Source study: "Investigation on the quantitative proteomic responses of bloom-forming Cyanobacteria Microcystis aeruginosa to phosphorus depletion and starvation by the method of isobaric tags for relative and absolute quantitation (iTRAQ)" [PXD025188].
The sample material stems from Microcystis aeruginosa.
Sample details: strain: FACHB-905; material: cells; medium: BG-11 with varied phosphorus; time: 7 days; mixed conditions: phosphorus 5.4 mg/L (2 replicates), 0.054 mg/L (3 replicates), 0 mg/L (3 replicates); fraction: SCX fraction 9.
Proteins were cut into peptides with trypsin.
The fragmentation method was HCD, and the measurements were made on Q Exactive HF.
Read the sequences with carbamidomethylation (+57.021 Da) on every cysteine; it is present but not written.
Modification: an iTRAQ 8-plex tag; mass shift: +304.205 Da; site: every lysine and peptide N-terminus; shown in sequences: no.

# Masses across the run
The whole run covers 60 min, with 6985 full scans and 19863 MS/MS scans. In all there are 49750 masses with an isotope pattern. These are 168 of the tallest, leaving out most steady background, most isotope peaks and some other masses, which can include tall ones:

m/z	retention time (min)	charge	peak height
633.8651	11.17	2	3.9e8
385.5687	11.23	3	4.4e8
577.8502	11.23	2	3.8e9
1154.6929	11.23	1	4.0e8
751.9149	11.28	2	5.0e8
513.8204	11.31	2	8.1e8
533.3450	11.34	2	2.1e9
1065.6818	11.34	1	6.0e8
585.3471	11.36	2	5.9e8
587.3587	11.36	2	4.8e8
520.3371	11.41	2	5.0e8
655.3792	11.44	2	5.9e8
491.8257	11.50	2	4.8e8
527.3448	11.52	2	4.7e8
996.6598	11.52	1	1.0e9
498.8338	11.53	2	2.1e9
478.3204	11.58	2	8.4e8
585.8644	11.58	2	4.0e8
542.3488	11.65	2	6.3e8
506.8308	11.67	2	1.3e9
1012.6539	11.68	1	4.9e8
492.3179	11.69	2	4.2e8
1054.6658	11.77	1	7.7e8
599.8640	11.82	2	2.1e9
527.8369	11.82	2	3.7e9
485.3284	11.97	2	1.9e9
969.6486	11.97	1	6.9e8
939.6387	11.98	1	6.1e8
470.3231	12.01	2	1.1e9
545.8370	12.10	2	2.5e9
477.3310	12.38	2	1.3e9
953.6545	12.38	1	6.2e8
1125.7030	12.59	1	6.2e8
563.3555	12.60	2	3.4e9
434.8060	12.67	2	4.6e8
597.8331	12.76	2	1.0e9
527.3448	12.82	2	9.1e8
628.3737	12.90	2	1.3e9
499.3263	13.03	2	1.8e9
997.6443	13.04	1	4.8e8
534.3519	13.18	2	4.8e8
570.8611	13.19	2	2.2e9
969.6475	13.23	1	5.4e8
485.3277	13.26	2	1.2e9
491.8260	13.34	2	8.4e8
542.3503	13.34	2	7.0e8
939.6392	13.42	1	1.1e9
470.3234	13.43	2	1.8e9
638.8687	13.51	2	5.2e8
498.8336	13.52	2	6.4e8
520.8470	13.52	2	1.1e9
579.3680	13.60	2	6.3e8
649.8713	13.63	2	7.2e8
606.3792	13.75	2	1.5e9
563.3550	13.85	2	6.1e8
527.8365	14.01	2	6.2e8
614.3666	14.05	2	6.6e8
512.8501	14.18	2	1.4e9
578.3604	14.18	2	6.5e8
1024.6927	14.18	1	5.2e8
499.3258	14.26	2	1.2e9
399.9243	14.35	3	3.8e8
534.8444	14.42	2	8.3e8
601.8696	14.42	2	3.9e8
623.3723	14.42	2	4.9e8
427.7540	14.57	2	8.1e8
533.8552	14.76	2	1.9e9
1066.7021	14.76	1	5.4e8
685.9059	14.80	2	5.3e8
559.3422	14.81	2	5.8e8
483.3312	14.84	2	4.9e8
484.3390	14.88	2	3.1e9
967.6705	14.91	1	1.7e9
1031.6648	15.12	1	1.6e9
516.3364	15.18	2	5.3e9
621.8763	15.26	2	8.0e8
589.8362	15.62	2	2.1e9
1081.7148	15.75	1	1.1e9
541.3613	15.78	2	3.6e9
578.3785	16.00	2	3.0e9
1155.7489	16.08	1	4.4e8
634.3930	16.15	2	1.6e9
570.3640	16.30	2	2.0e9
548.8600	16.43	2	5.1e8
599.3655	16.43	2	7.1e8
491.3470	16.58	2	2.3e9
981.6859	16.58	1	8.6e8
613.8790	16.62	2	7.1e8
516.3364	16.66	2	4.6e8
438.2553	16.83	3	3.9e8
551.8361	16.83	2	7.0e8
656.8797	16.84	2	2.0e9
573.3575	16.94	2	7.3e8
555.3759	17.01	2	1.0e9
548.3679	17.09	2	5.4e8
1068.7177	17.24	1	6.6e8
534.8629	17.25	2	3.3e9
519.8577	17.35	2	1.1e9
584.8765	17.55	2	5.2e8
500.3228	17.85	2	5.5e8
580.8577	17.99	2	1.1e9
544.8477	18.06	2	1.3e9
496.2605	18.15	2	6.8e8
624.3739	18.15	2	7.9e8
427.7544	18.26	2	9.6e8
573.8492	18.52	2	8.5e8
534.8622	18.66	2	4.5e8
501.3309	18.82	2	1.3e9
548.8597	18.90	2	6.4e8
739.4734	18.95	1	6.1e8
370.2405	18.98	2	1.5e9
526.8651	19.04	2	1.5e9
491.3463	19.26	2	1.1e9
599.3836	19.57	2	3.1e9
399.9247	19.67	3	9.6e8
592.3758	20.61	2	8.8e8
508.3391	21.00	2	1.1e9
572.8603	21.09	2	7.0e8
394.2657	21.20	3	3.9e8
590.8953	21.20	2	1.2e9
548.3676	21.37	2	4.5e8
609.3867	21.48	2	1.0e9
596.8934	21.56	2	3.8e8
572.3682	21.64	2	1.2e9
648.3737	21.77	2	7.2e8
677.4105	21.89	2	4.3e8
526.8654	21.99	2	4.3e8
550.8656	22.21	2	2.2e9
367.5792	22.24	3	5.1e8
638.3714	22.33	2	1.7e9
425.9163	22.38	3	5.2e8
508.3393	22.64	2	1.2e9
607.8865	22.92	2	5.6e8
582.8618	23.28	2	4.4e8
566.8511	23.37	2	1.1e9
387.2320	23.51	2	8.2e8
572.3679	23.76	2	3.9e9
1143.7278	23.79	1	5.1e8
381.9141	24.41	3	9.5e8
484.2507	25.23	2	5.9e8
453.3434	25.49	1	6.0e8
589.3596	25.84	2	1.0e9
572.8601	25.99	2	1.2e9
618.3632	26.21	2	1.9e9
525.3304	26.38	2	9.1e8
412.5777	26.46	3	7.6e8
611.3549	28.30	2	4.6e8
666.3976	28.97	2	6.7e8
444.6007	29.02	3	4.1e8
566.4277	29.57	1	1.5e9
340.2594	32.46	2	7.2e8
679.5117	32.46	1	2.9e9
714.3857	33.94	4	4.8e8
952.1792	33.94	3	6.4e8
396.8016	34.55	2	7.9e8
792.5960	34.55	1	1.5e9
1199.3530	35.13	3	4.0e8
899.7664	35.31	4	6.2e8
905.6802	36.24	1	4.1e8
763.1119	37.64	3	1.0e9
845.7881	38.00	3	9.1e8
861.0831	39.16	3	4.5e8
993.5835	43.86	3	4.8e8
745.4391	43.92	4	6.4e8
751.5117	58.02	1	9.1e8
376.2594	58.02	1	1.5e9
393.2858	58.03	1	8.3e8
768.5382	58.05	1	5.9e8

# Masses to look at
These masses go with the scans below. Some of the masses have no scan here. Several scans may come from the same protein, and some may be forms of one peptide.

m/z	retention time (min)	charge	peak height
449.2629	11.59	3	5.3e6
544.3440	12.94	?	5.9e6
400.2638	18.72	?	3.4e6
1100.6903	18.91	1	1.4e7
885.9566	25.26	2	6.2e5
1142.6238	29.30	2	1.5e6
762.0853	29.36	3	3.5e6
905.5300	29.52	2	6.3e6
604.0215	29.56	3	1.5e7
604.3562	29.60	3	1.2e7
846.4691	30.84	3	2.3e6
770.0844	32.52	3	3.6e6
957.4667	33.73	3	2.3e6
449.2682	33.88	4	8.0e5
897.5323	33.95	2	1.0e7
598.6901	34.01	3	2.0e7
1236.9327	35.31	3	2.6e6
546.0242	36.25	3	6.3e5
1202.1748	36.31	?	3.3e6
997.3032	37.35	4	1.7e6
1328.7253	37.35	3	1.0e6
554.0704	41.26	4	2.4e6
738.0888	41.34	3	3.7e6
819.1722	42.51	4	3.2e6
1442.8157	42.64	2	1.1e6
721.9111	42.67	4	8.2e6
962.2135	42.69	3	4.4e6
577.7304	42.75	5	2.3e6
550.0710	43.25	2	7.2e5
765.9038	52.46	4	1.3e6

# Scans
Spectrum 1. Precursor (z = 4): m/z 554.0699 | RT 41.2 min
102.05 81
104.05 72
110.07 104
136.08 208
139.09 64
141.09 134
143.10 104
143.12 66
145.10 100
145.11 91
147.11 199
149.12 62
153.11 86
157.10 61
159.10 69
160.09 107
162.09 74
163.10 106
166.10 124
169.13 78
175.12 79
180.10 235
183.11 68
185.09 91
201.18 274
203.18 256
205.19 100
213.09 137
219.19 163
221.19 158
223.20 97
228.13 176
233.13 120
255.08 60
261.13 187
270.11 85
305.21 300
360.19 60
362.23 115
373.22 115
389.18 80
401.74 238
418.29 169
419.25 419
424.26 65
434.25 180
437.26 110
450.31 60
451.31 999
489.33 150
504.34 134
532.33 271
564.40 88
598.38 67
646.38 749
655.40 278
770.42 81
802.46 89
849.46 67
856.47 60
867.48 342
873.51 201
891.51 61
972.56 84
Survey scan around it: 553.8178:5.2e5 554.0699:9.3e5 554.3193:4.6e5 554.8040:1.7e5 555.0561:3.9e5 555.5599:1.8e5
Call: GGLNVGAVLM(ox)LPDGFK selected as M+1 (confident, 99%)
Protein: Cytochrome f (petA, B0JXB8)
What each peak is:
mz,ion
104.05,imm M
157.10,int. VG
185.09,int. PD-28
213.09,int. PD
228.13,int. LN
233.13,int. LM(ox)-28
261.13,int. LM(ox)
270.11,int. PDG
305.21,cleaved tag
360.19,int. VLM(ox)
362.23,b1
419.25,b2
434.25,y5(2+)
451.31,y1
504.34,a3
532.33,b3
598.38,y2
646.38,b4
655.40,y3
770.42,y4
802.46,b6
849.46,y5-18
856.47,b7-17
867.48,y5
873.51,b7
972.56,b8

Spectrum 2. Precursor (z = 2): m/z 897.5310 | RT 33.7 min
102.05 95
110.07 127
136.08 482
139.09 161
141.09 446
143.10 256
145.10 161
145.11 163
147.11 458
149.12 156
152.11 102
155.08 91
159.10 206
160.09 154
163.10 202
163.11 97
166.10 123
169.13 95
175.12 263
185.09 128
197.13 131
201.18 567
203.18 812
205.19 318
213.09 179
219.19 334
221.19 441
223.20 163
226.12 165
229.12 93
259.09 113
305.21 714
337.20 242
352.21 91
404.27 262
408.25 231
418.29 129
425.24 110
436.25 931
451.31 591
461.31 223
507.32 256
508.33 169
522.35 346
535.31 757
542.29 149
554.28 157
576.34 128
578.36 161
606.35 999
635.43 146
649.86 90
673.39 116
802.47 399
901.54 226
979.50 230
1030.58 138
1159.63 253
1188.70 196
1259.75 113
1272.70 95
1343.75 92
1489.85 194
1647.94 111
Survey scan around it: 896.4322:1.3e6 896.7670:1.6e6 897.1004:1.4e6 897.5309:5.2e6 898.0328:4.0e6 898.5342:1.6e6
Call: MVAPVVEEIAK (confident, 99%)
Protein: Thioredoxin (trxA, B0JMT7)
What each peak is:
mz,ion
102.05,imm E
408.25,a1
436.25,b1
451.31,y1
507.32,a2
522.35,y2
535.31,b2
554.28,int. PVVEE
578.36,a3
606.35,b3
635.43,y3
802.47,b5
901.54,b6
1030.58,b7
1159.63,b8
1188.70,y8
1259.75,y9
1272.70,b9
1343.75,b10

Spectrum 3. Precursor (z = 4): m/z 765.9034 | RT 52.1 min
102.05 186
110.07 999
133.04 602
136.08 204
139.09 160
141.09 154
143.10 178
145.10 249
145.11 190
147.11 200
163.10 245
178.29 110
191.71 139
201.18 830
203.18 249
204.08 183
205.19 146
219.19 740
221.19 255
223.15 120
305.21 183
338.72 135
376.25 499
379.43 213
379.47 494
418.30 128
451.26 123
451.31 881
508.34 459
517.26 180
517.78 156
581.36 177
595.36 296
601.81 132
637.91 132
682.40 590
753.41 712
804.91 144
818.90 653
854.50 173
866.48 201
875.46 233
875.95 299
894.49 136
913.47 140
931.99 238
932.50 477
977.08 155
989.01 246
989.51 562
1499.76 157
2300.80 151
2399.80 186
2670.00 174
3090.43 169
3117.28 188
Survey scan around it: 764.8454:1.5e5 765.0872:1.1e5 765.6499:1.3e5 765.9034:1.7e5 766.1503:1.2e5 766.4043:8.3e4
Call: AFTEIFELDEHLLNVACASSGK selected as M+1 (probable, 90%) / AFTEIFELDEHLLN(deam)VACASSGK (unlikely, 5%)
The 1 Da shift has two readings: isotope or deamidation.
Protein: Uncharacterized protein (MAE_54140, B0JGH0)
What each peak is (best match):
mz,ion
102.05,imm E
110.07,imm H
133.04,imm C(cam)
376.25,b1
451.31,y1
508.34,y2
595.36,y3
682.40,y4
753.41,b4
818.90,b11(2+)
866.48,b5
875.46,b12(2+)
913.47,y6
931.99,b13(2+)
932.50,b13(2+) M+1
989.01,b14(2+)
989.51,b14(2+) M+1
1499.76,b10

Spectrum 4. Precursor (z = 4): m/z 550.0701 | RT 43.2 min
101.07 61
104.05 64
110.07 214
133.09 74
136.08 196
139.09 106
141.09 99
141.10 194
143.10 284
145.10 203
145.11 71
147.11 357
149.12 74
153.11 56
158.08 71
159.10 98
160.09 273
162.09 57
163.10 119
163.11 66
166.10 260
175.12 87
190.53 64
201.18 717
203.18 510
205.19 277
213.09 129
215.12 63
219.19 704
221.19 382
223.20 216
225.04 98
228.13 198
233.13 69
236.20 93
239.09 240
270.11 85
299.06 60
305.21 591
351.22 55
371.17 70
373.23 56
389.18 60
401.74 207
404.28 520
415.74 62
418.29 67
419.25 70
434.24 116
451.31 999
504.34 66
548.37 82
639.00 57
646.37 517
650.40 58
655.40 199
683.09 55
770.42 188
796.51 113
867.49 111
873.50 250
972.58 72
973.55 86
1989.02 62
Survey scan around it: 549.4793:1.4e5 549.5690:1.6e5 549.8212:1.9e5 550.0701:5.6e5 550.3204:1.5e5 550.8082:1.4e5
Call: GGLNVGAVLMLPDGFK selected as M+1 (confident, 99%)
Protein: Cytochrome f (petA, B0JXB8)
What each peak is:
mz,ion
104.05,imm M
228.13,int. VGA
270.11,int. PDG
419.25,b2
434.24,y5(2+)
451.31,y1
504.34,a3
646.37,b4
655.40,y3
770.42,y4
867.49,y5
873.50,b7
972.58,b8

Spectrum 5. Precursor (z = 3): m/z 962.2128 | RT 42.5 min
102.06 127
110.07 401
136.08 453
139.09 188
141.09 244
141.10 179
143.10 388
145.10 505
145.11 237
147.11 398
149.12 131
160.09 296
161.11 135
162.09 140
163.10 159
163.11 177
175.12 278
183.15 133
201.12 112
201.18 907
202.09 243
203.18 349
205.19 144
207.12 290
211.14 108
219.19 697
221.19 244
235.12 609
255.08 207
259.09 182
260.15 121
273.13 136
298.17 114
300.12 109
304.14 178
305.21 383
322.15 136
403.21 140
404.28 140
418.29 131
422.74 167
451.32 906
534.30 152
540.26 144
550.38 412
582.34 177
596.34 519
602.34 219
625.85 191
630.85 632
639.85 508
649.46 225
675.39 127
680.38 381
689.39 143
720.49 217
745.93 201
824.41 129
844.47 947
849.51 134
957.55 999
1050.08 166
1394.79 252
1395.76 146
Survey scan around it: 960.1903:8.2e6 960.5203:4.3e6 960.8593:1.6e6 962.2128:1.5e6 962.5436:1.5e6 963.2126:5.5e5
Call: PAEIEIPHSVLPDSVFEAVVK (confident, 99%)
Protein: Cytochrome f (petA, B0JXB8)
What each peak is:
mz,ion
102.06,imm E
110.07,imm H
300.12,int. PDS
304.14,int. PHS-18
305.21,cleaved tag
322.15,int. PHS
451.32,y1
534.30,int. PHSVL
550.38,y2
596.34,b8(2+)
602.34,b3
630.85,b9-18(2+)
639.85,b9(2+)
649.46,y3
680.38,b10-18(2+)
689.39,b10(2+)
720.49,y4
745.93,b11(2+)
844.47,b5
957.55,b6
1394.79,y10

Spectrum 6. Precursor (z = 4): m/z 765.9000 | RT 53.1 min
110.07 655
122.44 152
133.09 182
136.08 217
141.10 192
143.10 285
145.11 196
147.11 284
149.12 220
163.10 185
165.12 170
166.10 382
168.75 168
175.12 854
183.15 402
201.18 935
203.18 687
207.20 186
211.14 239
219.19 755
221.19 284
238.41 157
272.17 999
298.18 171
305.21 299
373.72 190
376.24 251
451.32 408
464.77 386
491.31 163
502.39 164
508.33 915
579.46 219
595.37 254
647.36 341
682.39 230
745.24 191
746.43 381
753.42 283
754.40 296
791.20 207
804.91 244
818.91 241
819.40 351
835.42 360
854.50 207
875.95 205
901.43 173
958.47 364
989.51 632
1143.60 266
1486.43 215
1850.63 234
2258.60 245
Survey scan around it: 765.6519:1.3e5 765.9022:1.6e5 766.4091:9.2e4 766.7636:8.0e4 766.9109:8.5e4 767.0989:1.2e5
Call: AFTEIFELDEHLLN(deam)VACASSGK (probable, 85%) / something unlisted (unlikely, 15%)
Protein: Uncharacterized protein (MAE_54140, B0JGH0)
What each peak is:
mz,ion
110.07,imm H
376.24,b1
451.32,y1
491.31,y2-17
508.33,y2
595.37,y3
682.39,y4
753.42,b4
818.91,b11(2+)
819.40,b11(2+) M+1
989.51,b14(2+)

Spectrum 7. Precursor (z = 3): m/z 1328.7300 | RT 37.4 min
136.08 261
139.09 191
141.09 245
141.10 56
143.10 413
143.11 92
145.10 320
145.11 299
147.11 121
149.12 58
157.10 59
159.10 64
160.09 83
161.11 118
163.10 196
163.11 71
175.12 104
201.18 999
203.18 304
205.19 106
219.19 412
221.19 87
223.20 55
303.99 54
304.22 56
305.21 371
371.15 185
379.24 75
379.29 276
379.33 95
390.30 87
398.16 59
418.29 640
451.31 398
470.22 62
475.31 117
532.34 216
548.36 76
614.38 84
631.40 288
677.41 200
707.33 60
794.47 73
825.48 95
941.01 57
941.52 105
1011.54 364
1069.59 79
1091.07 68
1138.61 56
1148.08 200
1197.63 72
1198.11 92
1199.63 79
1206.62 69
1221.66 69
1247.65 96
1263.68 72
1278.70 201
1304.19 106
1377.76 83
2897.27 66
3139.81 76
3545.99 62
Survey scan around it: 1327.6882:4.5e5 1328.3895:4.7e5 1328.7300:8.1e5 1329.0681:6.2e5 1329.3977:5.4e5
Call: LGGVYFQSYKEGQDNVVIVGPLPGDQYK selected as M+1 (possible, 50%) / LGGVYFQSYKEGQDN(deam)VVIVGPLPGDQYK (possible, 45%)
The 1 Da shift has two readings: isotope or deamidation.
Protein: Cytochrome f (petA, B0JXB8)
What each peak is (best match):
mz,ion
136.08,imm Y
305.21,cleaved tag
390.30,a1
398.16,int. PGDQ
418.29,b1
451.31,y1
475.31,b2
532.34,b3
614.38,y2
631.40,b4
794.47,b5
941.01,b11(2+)
941.52,b6
1011.54,y6
1069.59,b7
1091.07,b14(2+)
1138.61,b8-18
1148.08,b15(2+)
1197.63,b16(2+)
1221.66,y8
1278.70,y9
1377.76,y10

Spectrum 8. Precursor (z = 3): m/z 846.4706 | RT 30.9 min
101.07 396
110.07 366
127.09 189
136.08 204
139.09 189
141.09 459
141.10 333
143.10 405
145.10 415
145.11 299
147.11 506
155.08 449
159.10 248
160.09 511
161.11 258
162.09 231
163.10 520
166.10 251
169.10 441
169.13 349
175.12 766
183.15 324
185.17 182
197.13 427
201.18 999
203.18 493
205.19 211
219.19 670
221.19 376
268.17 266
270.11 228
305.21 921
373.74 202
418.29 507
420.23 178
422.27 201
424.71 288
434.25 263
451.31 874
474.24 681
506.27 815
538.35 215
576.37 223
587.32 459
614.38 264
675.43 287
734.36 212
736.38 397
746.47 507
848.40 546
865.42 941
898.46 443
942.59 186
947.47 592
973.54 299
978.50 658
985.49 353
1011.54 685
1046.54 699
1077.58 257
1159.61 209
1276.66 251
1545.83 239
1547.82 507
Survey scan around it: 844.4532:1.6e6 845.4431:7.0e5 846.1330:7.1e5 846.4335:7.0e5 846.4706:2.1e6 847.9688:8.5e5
Call: EGQDNVVIVGPLPGDQYK selected as M+1 (confident, 99%)
Protein: Cytochrome f (petA, B0JXB8)
What each peak is:
mz,ion
101.07,imm Q
136.08,imm Y
268.17,int. GPL
270.11,int. PGD
305.21,cleaved tag
420.23,y4-18(2+)
434.25,b1
451.31,y1
506.27,y6(2+)
614.38,y2
734.36,b4
848.40,b5
947.47,b6
1011.54,y6
1046.54,b7
1159.61,b8

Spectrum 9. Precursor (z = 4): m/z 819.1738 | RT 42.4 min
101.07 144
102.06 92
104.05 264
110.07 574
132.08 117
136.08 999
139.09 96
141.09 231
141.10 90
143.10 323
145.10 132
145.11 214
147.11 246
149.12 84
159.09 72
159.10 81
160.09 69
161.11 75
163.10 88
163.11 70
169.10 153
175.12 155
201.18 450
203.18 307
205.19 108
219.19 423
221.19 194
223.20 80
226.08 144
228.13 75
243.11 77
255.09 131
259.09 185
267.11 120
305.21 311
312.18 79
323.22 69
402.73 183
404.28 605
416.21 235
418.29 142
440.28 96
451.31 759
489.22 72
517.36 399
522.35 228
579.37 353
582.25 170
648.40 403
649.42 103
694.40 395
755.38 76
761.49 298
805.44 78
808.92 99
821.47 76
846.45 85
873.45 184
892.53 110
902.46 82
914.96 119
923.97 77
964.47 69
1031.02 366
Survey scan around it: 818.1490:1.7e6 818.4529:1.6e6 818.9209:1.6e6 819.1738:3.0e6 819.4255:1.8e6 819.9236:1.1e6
Call: VIMLMGSGGETVHETVDYLNQN(deam)GAK selected as M+1 (probable, 90%)
Protein: Pyruvate-flavodoxin oxidoreductase (MAE_38140, B0JPR2)
What each peak is:
mz,ion
101.07,imm Q
102.06,imm E
104.05,imm M
110.07,imm H
136.08,imm Y
228.13,int. LN
243.11,int. NQ
267.11,int. HE
305.21,cleaved tag
404.28,b1
451.31,y1
517.36,b2
522.35,y2
579.37,y3
648.40,b3
694.40,y4
761.49,b4
805.44,y5-17
808.92,b13(2+)
873.45,b14(2+)
892.53,b5
914.96,b15-18(2+)
923.97,b15(2+)
1031.02,b17(2+)

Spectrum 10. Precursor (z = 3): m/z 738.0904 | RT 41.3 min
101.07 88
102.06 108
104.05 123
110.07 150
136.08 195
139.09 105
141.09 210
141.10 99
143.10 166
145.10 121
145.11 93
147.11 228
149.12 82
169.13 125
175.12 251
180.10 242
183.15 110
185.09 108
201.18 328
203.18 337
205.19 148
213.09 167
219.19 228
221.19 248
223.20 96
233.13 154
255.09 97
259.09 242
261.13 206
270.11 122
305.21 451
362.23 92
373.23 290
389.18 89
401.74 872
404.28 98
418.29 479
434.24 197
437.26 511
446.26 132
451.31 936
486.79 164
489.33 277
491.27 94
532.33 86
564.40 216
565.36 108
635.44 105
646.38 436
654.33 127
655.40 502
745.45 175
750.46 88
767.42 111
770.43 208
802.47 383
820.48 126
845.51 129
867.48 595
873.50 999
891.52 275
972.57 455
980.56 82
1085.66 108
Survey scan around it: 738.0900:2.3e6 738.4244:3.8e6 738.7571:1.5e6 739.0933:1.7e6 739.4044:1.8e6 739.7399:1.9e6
Call: GGLNVGAVLM(ox)LPDGFK (confident, 99%)
Protein: Cytochrome f (petA, B0JXB8)
What each peak is:
mz,ion
104.05,imm M
270.11,int. PDG
305.21,cleaved tag
362.23,b1
434.24,y5(2+)
451.31,y1
532.33,b3
646.38,b4
655.40,y3
745.45,b5
770.43,y4
802.47,b6
845.51,a7
867.48,y5
873.50,b7
972.57,b8
980.56,y6
1085.66,b9

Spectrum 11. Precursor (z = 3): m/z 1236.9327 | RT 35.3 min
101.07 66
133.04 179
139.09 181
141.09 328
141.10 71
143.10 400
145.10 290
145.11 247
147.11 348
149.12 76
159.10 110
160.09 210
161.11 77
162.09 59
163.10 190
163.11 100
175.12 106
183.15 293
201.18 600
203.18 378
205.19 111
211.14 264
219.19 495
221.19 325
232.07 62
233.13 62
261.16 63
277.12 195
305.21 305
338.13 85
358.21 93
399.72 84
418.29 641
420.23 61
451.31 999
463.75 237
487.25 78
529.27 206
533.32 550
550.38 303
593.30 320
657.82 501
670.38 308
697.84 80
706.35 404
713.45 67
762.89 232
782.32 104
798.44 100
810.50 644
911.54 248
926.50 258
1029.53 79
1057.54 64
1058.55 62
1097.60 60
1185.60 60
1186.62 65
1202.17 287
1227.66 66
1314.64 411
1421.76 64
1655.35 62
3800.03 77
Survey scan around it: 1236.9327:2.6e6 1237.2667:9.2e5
Call: IN(deam)HQQMQEPLFEFSGACAGCGETPYVK selected as M+1 (probable, 90%)
Protein: Pyruvate-flavodoxin oxidoreductase (MAE_38140, B0JPR2)
What each peak is:
mz,ion
101.07,imm Q
133.04,imm C(cam)
183.15,int. PL-28
211.14,int. PL
232.07,int. AC
261.16,int. LF
277.12,int. FE
358.21,int. PLF
399.72,b4(2+)
418.29,b1
451.31,y1
463.75,b5(2+)
487.25,int. EPLF
529.27,b6(2+)
533.32,b2
550.38,y2
593.30,b7(2+)
657.82,b8(2+)
670.38,b3
697.84,b9-17(2+)
706.35,b9(2+)
713.45,y3
762.89,b10(2+)
798.44,b4
810.50,y4
911.54,y5
926.50,b5
1057.54,b6
1097.60,y7
1185.60,b7
1186.62,b7 M+1
1314.64,b8

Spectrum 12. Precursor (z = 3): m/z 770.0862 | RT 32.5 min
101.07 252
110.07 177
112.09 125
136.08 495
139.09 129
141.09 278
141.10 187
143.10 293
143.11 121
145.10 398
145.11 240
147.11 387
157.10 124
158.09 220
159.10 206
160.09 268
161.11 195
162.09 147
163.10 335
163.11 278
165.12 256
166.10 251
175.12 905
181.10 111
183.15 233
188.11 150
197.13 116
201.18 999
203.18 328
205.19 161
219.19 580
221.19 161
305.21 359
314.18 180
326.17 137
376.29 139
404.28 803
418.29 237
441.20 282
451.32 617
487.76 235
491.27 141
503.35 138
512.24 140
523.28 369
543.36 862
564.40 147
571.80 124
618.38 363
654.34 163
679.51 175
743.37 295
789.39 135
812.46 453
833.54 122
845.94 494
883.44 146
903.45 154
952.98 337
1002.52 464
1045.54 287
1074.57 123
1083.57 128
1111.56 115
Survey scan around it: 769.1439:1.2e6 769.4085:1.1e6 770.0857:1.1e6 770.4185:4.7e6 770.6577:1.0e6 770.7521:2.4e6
Call: VVDIASYQCRPGDVIGVR (probable, 90%)
Protein: Small ribosomal subunit protein uS4 (rpsD, B0JLP1)
What each peak is:
mz,ion
101.07,imm Q
112.09,imm R-17
136.08,imm Y
158.09,y1-17
175.12,y1
376.29,a1
404.28,b1
503.35,b2
543.36,y5
618.38,b3
789.39,y14(2+)
812.46,y8
845.94,y15(2+)
883.44,b13(2+)
903.45,y16(2+)
952.98,y17(2+)
1111.56,y10-17

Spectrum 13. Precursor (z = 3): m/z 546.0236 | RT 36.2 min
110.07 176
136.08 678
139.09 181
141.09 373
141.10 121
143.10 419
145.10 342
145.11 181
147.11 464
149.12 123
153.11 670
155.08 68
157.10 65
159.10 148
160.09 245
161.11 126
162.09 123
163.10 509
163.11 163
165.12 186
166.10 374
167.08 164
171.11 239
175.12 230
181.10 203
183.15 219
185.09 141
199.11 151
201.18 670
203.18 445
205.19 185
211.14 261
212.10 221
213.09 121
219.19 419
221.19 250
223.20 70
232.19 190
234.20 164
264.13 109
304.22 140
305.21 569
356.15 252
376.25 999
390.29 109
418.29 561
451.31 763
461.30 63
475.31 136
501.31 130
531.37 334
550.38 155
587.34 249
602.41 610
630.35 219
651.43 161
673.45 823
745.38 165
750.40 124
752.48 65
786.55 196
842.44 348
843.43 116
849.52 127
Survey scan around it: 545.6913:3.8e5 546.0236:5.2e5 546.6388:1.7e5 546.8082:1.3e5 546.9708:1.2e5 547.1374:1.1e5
Call: LLAALPTTVK selected as M+1 (confident, 99%)
Protein: Pyruvate-flavodoxin oxidoreductase (MAE_38140, B0JPR2)
What each peak is:
mz,ion
305.21,cleaved tag
390.29,a1
418.29,b1
451.31,y1
531.37,b2
550.38,y2
602.41,b3
651.43,y3
673.45,b4
752.48,y4
849.52,y5

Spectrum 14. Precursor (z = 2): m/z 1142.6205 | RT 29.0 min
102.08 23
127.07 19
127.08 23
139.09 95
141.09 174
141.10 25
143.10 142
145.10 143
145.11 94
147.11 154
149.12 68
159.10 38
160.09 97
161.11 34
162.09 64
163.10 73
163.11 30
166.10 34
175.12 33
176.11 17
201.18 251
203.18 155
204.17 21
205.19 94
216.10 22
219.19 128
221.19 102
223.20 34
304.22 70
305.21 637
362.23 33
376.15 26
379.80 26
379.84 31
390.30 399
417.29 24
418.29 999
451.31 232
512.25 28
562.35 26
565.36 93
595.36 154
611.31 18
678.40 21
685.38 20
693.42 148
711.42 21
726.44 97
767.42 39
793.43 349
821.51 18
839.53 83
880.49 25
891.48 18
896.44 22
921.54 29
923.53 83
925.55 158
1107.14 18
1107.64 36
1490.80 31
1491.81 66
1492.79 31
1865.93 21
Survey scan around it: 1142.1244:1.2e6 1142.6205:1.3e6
Call: IPYDPASQQVLGDGSK selected as M+1 (confident, 99%)
Protein: Cytochrome f (petA, B0JXB8)
What each peak is:
mz,ion
305.21,cleaved tag
376.15,int. PYD
390.30,a1
418.29,b1
451.31,y1
595.36,y3
611.31,int. PASQQV
678.40,b3
767.42,y5
793.43,b4
880.49,y6
1490.80,y12
1865.93,y15

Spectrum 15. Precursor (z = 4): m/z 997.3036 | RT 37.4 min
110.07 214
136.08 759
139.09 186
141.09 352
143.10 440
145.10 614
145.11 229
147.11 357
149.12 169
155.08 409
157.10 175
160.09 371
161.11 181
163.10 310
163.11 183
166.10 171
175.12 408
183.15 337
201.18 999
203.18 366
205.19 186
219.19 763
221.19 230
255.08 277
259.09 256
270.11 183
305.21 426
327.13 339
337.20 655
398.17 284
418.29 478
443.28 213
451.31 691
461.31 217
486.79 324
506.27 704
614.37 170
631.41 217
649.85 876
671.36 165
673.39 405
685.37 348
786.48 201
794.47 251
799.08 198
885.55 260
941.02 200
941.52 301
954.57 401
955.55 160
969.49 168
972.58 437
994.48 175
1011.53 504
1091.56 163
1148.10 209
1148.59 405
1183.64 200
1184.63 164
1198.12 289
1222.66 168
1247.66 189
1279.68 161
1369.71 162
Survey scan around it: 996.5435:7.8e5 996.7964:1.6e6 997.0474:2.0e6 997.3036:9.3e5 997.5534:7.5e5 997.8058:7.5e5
Call: LGGVYFQSYKEGQDNVVIVGPLPGDQYK selected as M+3 (unlikely, 30%) / LGGVYFQSYKEGQ(deam)DNVVIVGPLPGDQYK selected as M+2 (unlikely, 30%) / LGGVYFQSYKEGQDN(deam)VVIVGPLPGDQYK selected as M+2 (unlikely, 30%) / something unlisted (unlikely, 10%)
The 1 Da shift has two readings: isotope or deamidation.
Protein: Cytochrome f (petA, B0JXB8)
What each peak is (best match):
mz,ion
136.08,imm Y
270.11,int. PGD
305.21,cleaved tag
398.17,int. PGDQ
418.29,b1
451.31,y1
506.27,y6(2+)
614.37,y2
631.41,b4
794.47,b5
941.02,b11(2+)
941.52,b6
1011.53,y6
1148.10,b15(2+)
1148.59,b15(2+) M+1

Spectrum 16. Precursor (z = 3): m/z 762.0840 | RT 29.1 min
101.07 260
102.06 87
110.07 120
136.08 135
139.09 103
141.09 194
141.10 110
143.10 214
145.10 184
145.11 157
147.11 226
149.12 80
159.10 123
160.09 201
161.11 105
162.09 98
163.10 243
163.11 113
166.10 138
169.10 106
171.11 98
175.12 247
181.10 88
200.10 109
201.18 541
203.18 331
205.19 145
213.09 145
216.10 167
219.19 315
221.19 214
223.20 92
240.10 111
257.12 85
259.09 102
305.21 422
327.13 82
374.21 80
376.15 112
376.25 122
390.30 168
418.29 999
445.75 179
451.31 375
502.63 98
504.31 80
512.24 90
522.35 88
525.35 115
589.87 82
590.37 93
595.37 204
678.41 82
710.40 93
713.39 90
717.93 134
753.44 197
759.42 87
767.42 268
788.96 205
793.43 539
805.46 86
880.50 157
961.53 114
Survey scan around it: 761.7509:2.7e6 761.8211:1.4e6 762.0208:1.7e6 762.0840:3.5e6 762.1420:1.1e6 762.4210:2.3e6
Call: IPYDPASQQVLGDGSK selected as M+1 (probable, 90%)
Protein: Cytochrome f (petA, B0JXB8)
What each peak is:
mz,ion
101.07,imm Q
136.08,imm Y
305.21,cleaved tag
376.15,int. PYD
390.30,a1
418.29,b1
451.31,y1
512.24,int. PASQQ
595.37,y3
678.41,b3
710.40,y4
767.42,y5
793.43,b4
880.50,y6
961.53,b6

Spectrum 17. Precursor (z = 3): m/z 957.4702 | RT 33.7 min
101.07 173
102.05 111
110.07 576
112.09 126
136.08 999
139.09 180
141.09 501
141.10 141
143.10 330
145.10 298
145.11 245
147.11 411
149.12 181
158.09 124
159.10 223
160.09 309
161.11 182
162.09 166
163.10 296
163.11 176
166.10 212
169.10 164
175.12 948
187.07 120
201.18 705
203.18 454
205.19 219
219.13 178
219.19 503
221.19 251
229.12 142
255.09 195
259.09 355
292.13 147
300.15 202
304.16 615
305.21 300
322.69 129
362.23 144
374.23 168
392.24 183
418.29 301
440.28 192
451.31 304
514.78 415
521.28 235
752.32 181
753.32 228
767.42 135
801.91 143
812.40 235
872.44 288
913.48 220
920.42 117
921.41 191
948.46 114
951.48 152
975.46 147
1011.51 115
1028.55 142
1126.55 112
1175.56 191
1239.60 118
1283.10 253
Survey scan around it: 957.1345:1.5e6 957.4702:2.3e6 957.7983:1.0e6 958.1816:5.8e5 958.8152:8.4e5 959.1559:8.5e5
Call: SEYQYYEFQAIDRPLTQEER selected as M+1 (probable, 90%)
Protein: Uncharacterized protein (MAE_54140, B0JGH0)
What each peak is:
mz,ion
101.07,imm Q
102.05,imm E
112.09,imm R-17
136.08,imm Y
158.09,y1-17
175.12,y1
300.15,int. AID
304.16,y2
392.24,b1
514.78,y8(2+)
521.28,b2
801.91,y13(2+)
812.40,b4
872.44,y7
975.46,b5
1011.51,y8-17
1028.55,y8
1126.55,y9-17
1239.60,y10-17

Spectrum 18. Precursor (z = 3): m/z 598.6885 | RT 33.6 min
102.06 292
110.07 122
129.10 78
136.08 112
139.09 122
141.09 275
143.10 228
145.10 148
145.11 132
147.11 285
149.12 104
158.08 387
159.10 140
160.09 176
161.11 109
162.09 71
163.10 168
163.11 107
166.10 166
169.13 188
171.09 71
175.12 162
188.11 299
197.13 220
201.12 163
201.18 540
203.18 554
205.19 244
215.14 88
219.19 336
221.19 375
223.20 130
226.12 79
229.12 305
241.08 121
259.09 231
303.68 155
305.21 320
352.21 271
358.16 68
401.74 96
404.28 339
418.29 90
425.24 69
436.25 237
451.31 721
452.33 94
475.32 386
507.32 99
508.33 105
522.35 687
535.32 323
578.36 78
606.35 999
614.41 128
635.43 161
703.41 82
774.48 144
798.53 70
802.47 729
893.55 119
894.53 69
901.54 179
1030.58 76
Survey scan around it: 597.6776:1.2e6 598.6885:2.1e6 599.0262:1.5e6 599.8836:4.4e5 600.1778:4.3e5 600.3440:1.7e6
Same neutral mass as scan 2, in a different charge state and at about the same time. Shared peaks include that scan's b2, b3, b5, b6, b7, y1, y2 and y3.
Call: MVAPVVEEIAK (confident, 99%)
Protein: Thioredoxin (trxA, B0JMT7)
What each peak is:
mz,ion
102.06,imm E
305.21,cleaved tag
358.16,int. VEE
436.25,b1
451.31,y1
507.32,a2
522.35,y2
535.32,b2
578.36,a3
606.35,b3
635.43,y3
703.41,b4
774.48,a5
802.47,b5
901.54,b6
1030.58,b7

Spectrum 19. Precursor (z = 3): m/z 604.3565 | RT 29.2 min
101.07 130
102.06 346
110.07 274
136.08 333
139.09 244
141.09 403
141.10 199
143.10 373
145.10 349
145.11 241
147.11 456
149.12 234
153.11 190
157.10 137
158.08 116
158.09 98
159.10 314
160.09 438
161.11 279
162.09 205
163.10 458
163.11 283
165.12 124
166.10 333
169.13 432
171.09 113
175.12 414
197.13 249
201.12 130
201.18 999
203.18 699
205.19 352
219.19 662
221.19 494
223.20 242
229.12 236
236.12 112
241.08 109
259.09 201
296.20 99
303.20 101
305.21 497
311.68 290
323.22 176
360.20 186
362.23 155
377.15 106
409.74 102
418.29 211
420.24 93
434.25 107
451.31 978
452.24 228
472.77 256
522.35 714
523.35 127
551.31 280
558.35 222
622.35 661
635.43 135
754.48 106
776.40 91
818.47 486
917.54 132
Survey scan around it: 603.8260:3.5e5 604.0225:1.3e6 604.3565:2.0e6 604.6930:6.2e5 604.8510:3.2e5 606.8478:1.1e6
Call: M(ox)VAPVVEEIAK selected as M+1 (confident, 99%)
Protein: Thioredoxin (trxA, B0JMT7)
What each peak is:
mz,ion
102.06,imm E
305.21,cleaved tag
451.31,y1
452.24,b1
522.35,y2
551.31,b2
558.35,b3-64
622.35,b3
635.43,y3
818.47,b5
917.54,b6

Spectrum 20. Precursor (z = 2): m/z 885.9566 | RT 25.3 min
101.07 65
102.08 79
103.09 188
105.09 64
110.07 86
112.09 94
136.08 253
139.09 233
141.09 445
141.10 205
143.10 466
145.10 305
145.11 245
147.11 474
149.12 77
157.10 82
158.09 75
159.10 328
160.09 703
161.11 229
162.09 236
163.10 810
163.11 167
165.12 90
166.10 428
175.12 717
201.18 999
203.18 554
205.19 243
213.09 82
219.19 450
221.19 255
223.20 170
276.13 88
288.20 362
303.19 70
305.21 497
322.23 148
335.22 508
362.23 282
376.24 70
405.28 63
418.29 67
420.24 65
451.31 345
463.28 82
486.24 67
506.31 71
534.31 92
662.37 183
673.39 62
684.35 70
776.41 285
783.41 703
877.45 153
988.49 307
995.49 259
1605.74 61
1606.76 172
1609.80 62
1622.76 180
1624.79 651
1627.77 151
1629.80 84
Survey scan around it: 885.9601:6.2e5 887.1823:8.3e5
Call: GTAQNPDVYFQAR (confident, 99%)
Protein: Pyruvate-flavodoxin oxidoreductase (MAE_38140, B0JPR2)
What each peak is:
mz,ion
101.07,imm Q
112.09,imm R-17
136.08,imm Y
158.09,y1-17
175.12,y1
362.23,b1
463.28,b2
506.31,a3
534.31,b3
662.37,b4
684.35,y5
776.41,b5
783.41,y6
877.45,prec-17(2+)
988.49,b7
995.49,y8

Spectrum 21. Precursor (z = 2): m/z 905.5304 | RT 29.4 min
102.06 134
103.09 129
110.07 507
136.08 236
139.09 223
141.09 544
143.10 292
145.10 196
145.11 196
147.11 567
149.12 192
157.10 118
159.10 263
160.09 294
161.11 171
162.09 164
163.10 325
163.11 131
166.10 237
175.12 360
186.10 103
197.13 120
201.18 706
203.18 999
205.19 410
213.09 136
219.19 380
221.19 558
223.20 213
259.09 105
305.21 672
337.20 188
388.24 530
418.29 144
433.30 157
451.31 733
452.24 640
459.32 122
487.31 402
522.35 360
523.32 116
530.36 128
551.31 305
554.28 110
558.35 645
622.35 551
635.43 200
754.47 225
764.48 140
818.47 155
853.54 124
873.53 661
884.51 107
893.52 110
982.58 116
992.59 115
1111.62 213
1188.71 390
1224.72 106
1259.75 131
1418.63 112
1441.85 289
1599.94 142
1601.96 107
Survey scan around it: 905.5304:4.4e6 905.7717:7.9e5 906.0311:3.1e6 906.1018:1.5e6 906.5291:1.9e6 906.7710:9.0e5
Against scan 2, the neutral mass is about 16.00 Da heavier. The peaks in common include scan 2's y1, y2, y3, y8 and y9. Moved by the same mass: scan 2's b1 to 452.24, b2 to 551.31, b3 to 622.35, b5 to 818.47.
Call: M(ox)VAPVVEEIAK (confident, 99%)
Protein: Thioredoxin (trxA, B0JMT7)
What each peak is:
mz,ion
102.06,imm E
433.30,y1-18
451.31,y1
452.24,b1
487.31,b2-64
522.35,y2
523.32,a2
551.31,b2
554.28,int. PVVEE
558.35,b3-64
622.35,b3
635.43,y3
754.47,b5-64
764.48,y4
818.47,b5
853.54,b6-64
873.53,prec-64(2+)
893.52,y5
982.58,b7-64
992.59,y6
1111.62,b8-64
1188.71,y8
1259.75,y9

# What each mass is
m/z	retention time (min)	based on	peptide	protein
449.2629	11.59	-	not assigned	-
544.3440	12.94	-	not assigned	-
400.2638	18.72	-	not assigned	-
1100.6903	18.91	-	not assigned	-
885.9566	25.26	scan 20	GTAQNPDVYFQAR	Pyruvate-flavodoxin oxidoreductase (B0JPR2)
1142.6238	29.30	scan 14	IPYDPASQQVLGDGSK selected as M+1	petA
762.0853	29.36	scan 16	IPYDPASQQVLGDGSK selected as M+1	petA
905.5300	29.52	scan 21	M(ox)VAPVVEEIAK	trxA
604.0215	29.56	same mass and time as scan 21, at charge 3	M(ox)VAPVVEEIAK	trxA
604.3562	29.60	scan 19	M(ox)VAPVVEEIAK selected as M+1	trxA
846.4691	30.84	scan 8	EGQDNVVIVGPLPGDQYK selected as M+1	petA
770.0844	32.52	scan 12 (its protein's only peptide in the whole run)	VVDIASYQCRPGDVIGVR	rpsD (rests on one peptide)
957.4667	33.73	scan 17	SEYQYYEFQAIDRPLTQEER selected as M+1	Uncharacterized protein (B0JGH0)
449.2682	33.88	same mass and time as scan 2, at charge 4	MVAPVVEEIAK	trxA
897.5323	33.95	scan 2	MVAPVVEEIAK	trxA
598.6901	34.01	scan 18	MVAPVVEEIAK	trxA
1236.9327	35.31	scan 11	IN(deam)HQQMQEPLFEFSGACAGCGETPYVK selected as M+1	Pyruvate-flavodoxin oxidoreductase (B0JPR2)
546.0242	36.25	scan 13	LLAALPTTVK selected as M+1	Pyruvate-flavodoxin oxidoreductase (B0JPR2)
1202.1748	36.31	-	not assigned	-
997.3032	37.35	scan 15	LGGVYFQSYKEGQDNVVIVGPLPGDQYK selected as M+3 (uncertain)	petA
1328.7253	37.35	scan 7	LGGVYFQSYKEGQDNVVIVGPLPGDQYK selected as M+1 (uncertain)	petA
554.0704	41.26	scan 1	GGLNVGAVLM(ox)LPDGFK selected as M+1	petA
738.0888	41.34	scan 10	GGLNVGAVLM(ox)LPDGFK	petA
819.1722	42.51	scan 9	VIMLMGSGGETVHETVDYLNQN(deam)GAK selected as M+1	Pyruvate-flavodoxin oxidoreductase (B0JPR2)
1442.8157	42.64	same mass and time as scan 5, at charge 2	PAEIEIPHSVLPDSVFEAVVK	petA
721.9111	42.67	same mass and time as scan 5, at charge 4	PAEIEIPHSVLPDSVFEAVVK	petA
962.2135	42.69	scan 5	PAEIEIPHSVLPDSVFEAVVK	petA
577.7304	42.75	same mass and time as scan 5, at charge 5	PAEIEIPHSVLPDSVFEAVVK	petA
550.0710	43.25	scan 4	GGLNVGAVLMLPDGFK selected as M+1	petA
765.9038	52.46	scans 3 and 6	AFTEIFELDEHLLNVACASSGK selected as M+1	Uncharacterized protein (B0JGH0)

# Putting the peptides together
- Scans 1, 4, 5, 7, 8, 10, 14, 15 and 16: 5 peptides of Cytochrome f (petA, B0JXB8). These scans cover residues 75-127 and 142-169 of its 328 residues.
- Scans 3, 6 and 17: 2 peptides of Uncharacterized protein (MAE_54140, B0JGH0). These scans cover residues 2-21 and 184-205 of its 374 residues.
- Scans 9, 11, 13 and 20: 4 peptides of Pyruvate-flavodoxin oxidoreductase (MAE_38140, B0JPR2). These scans cover residues 218-230, 273-297, 314-323 and 806-832 of its 1184 residues.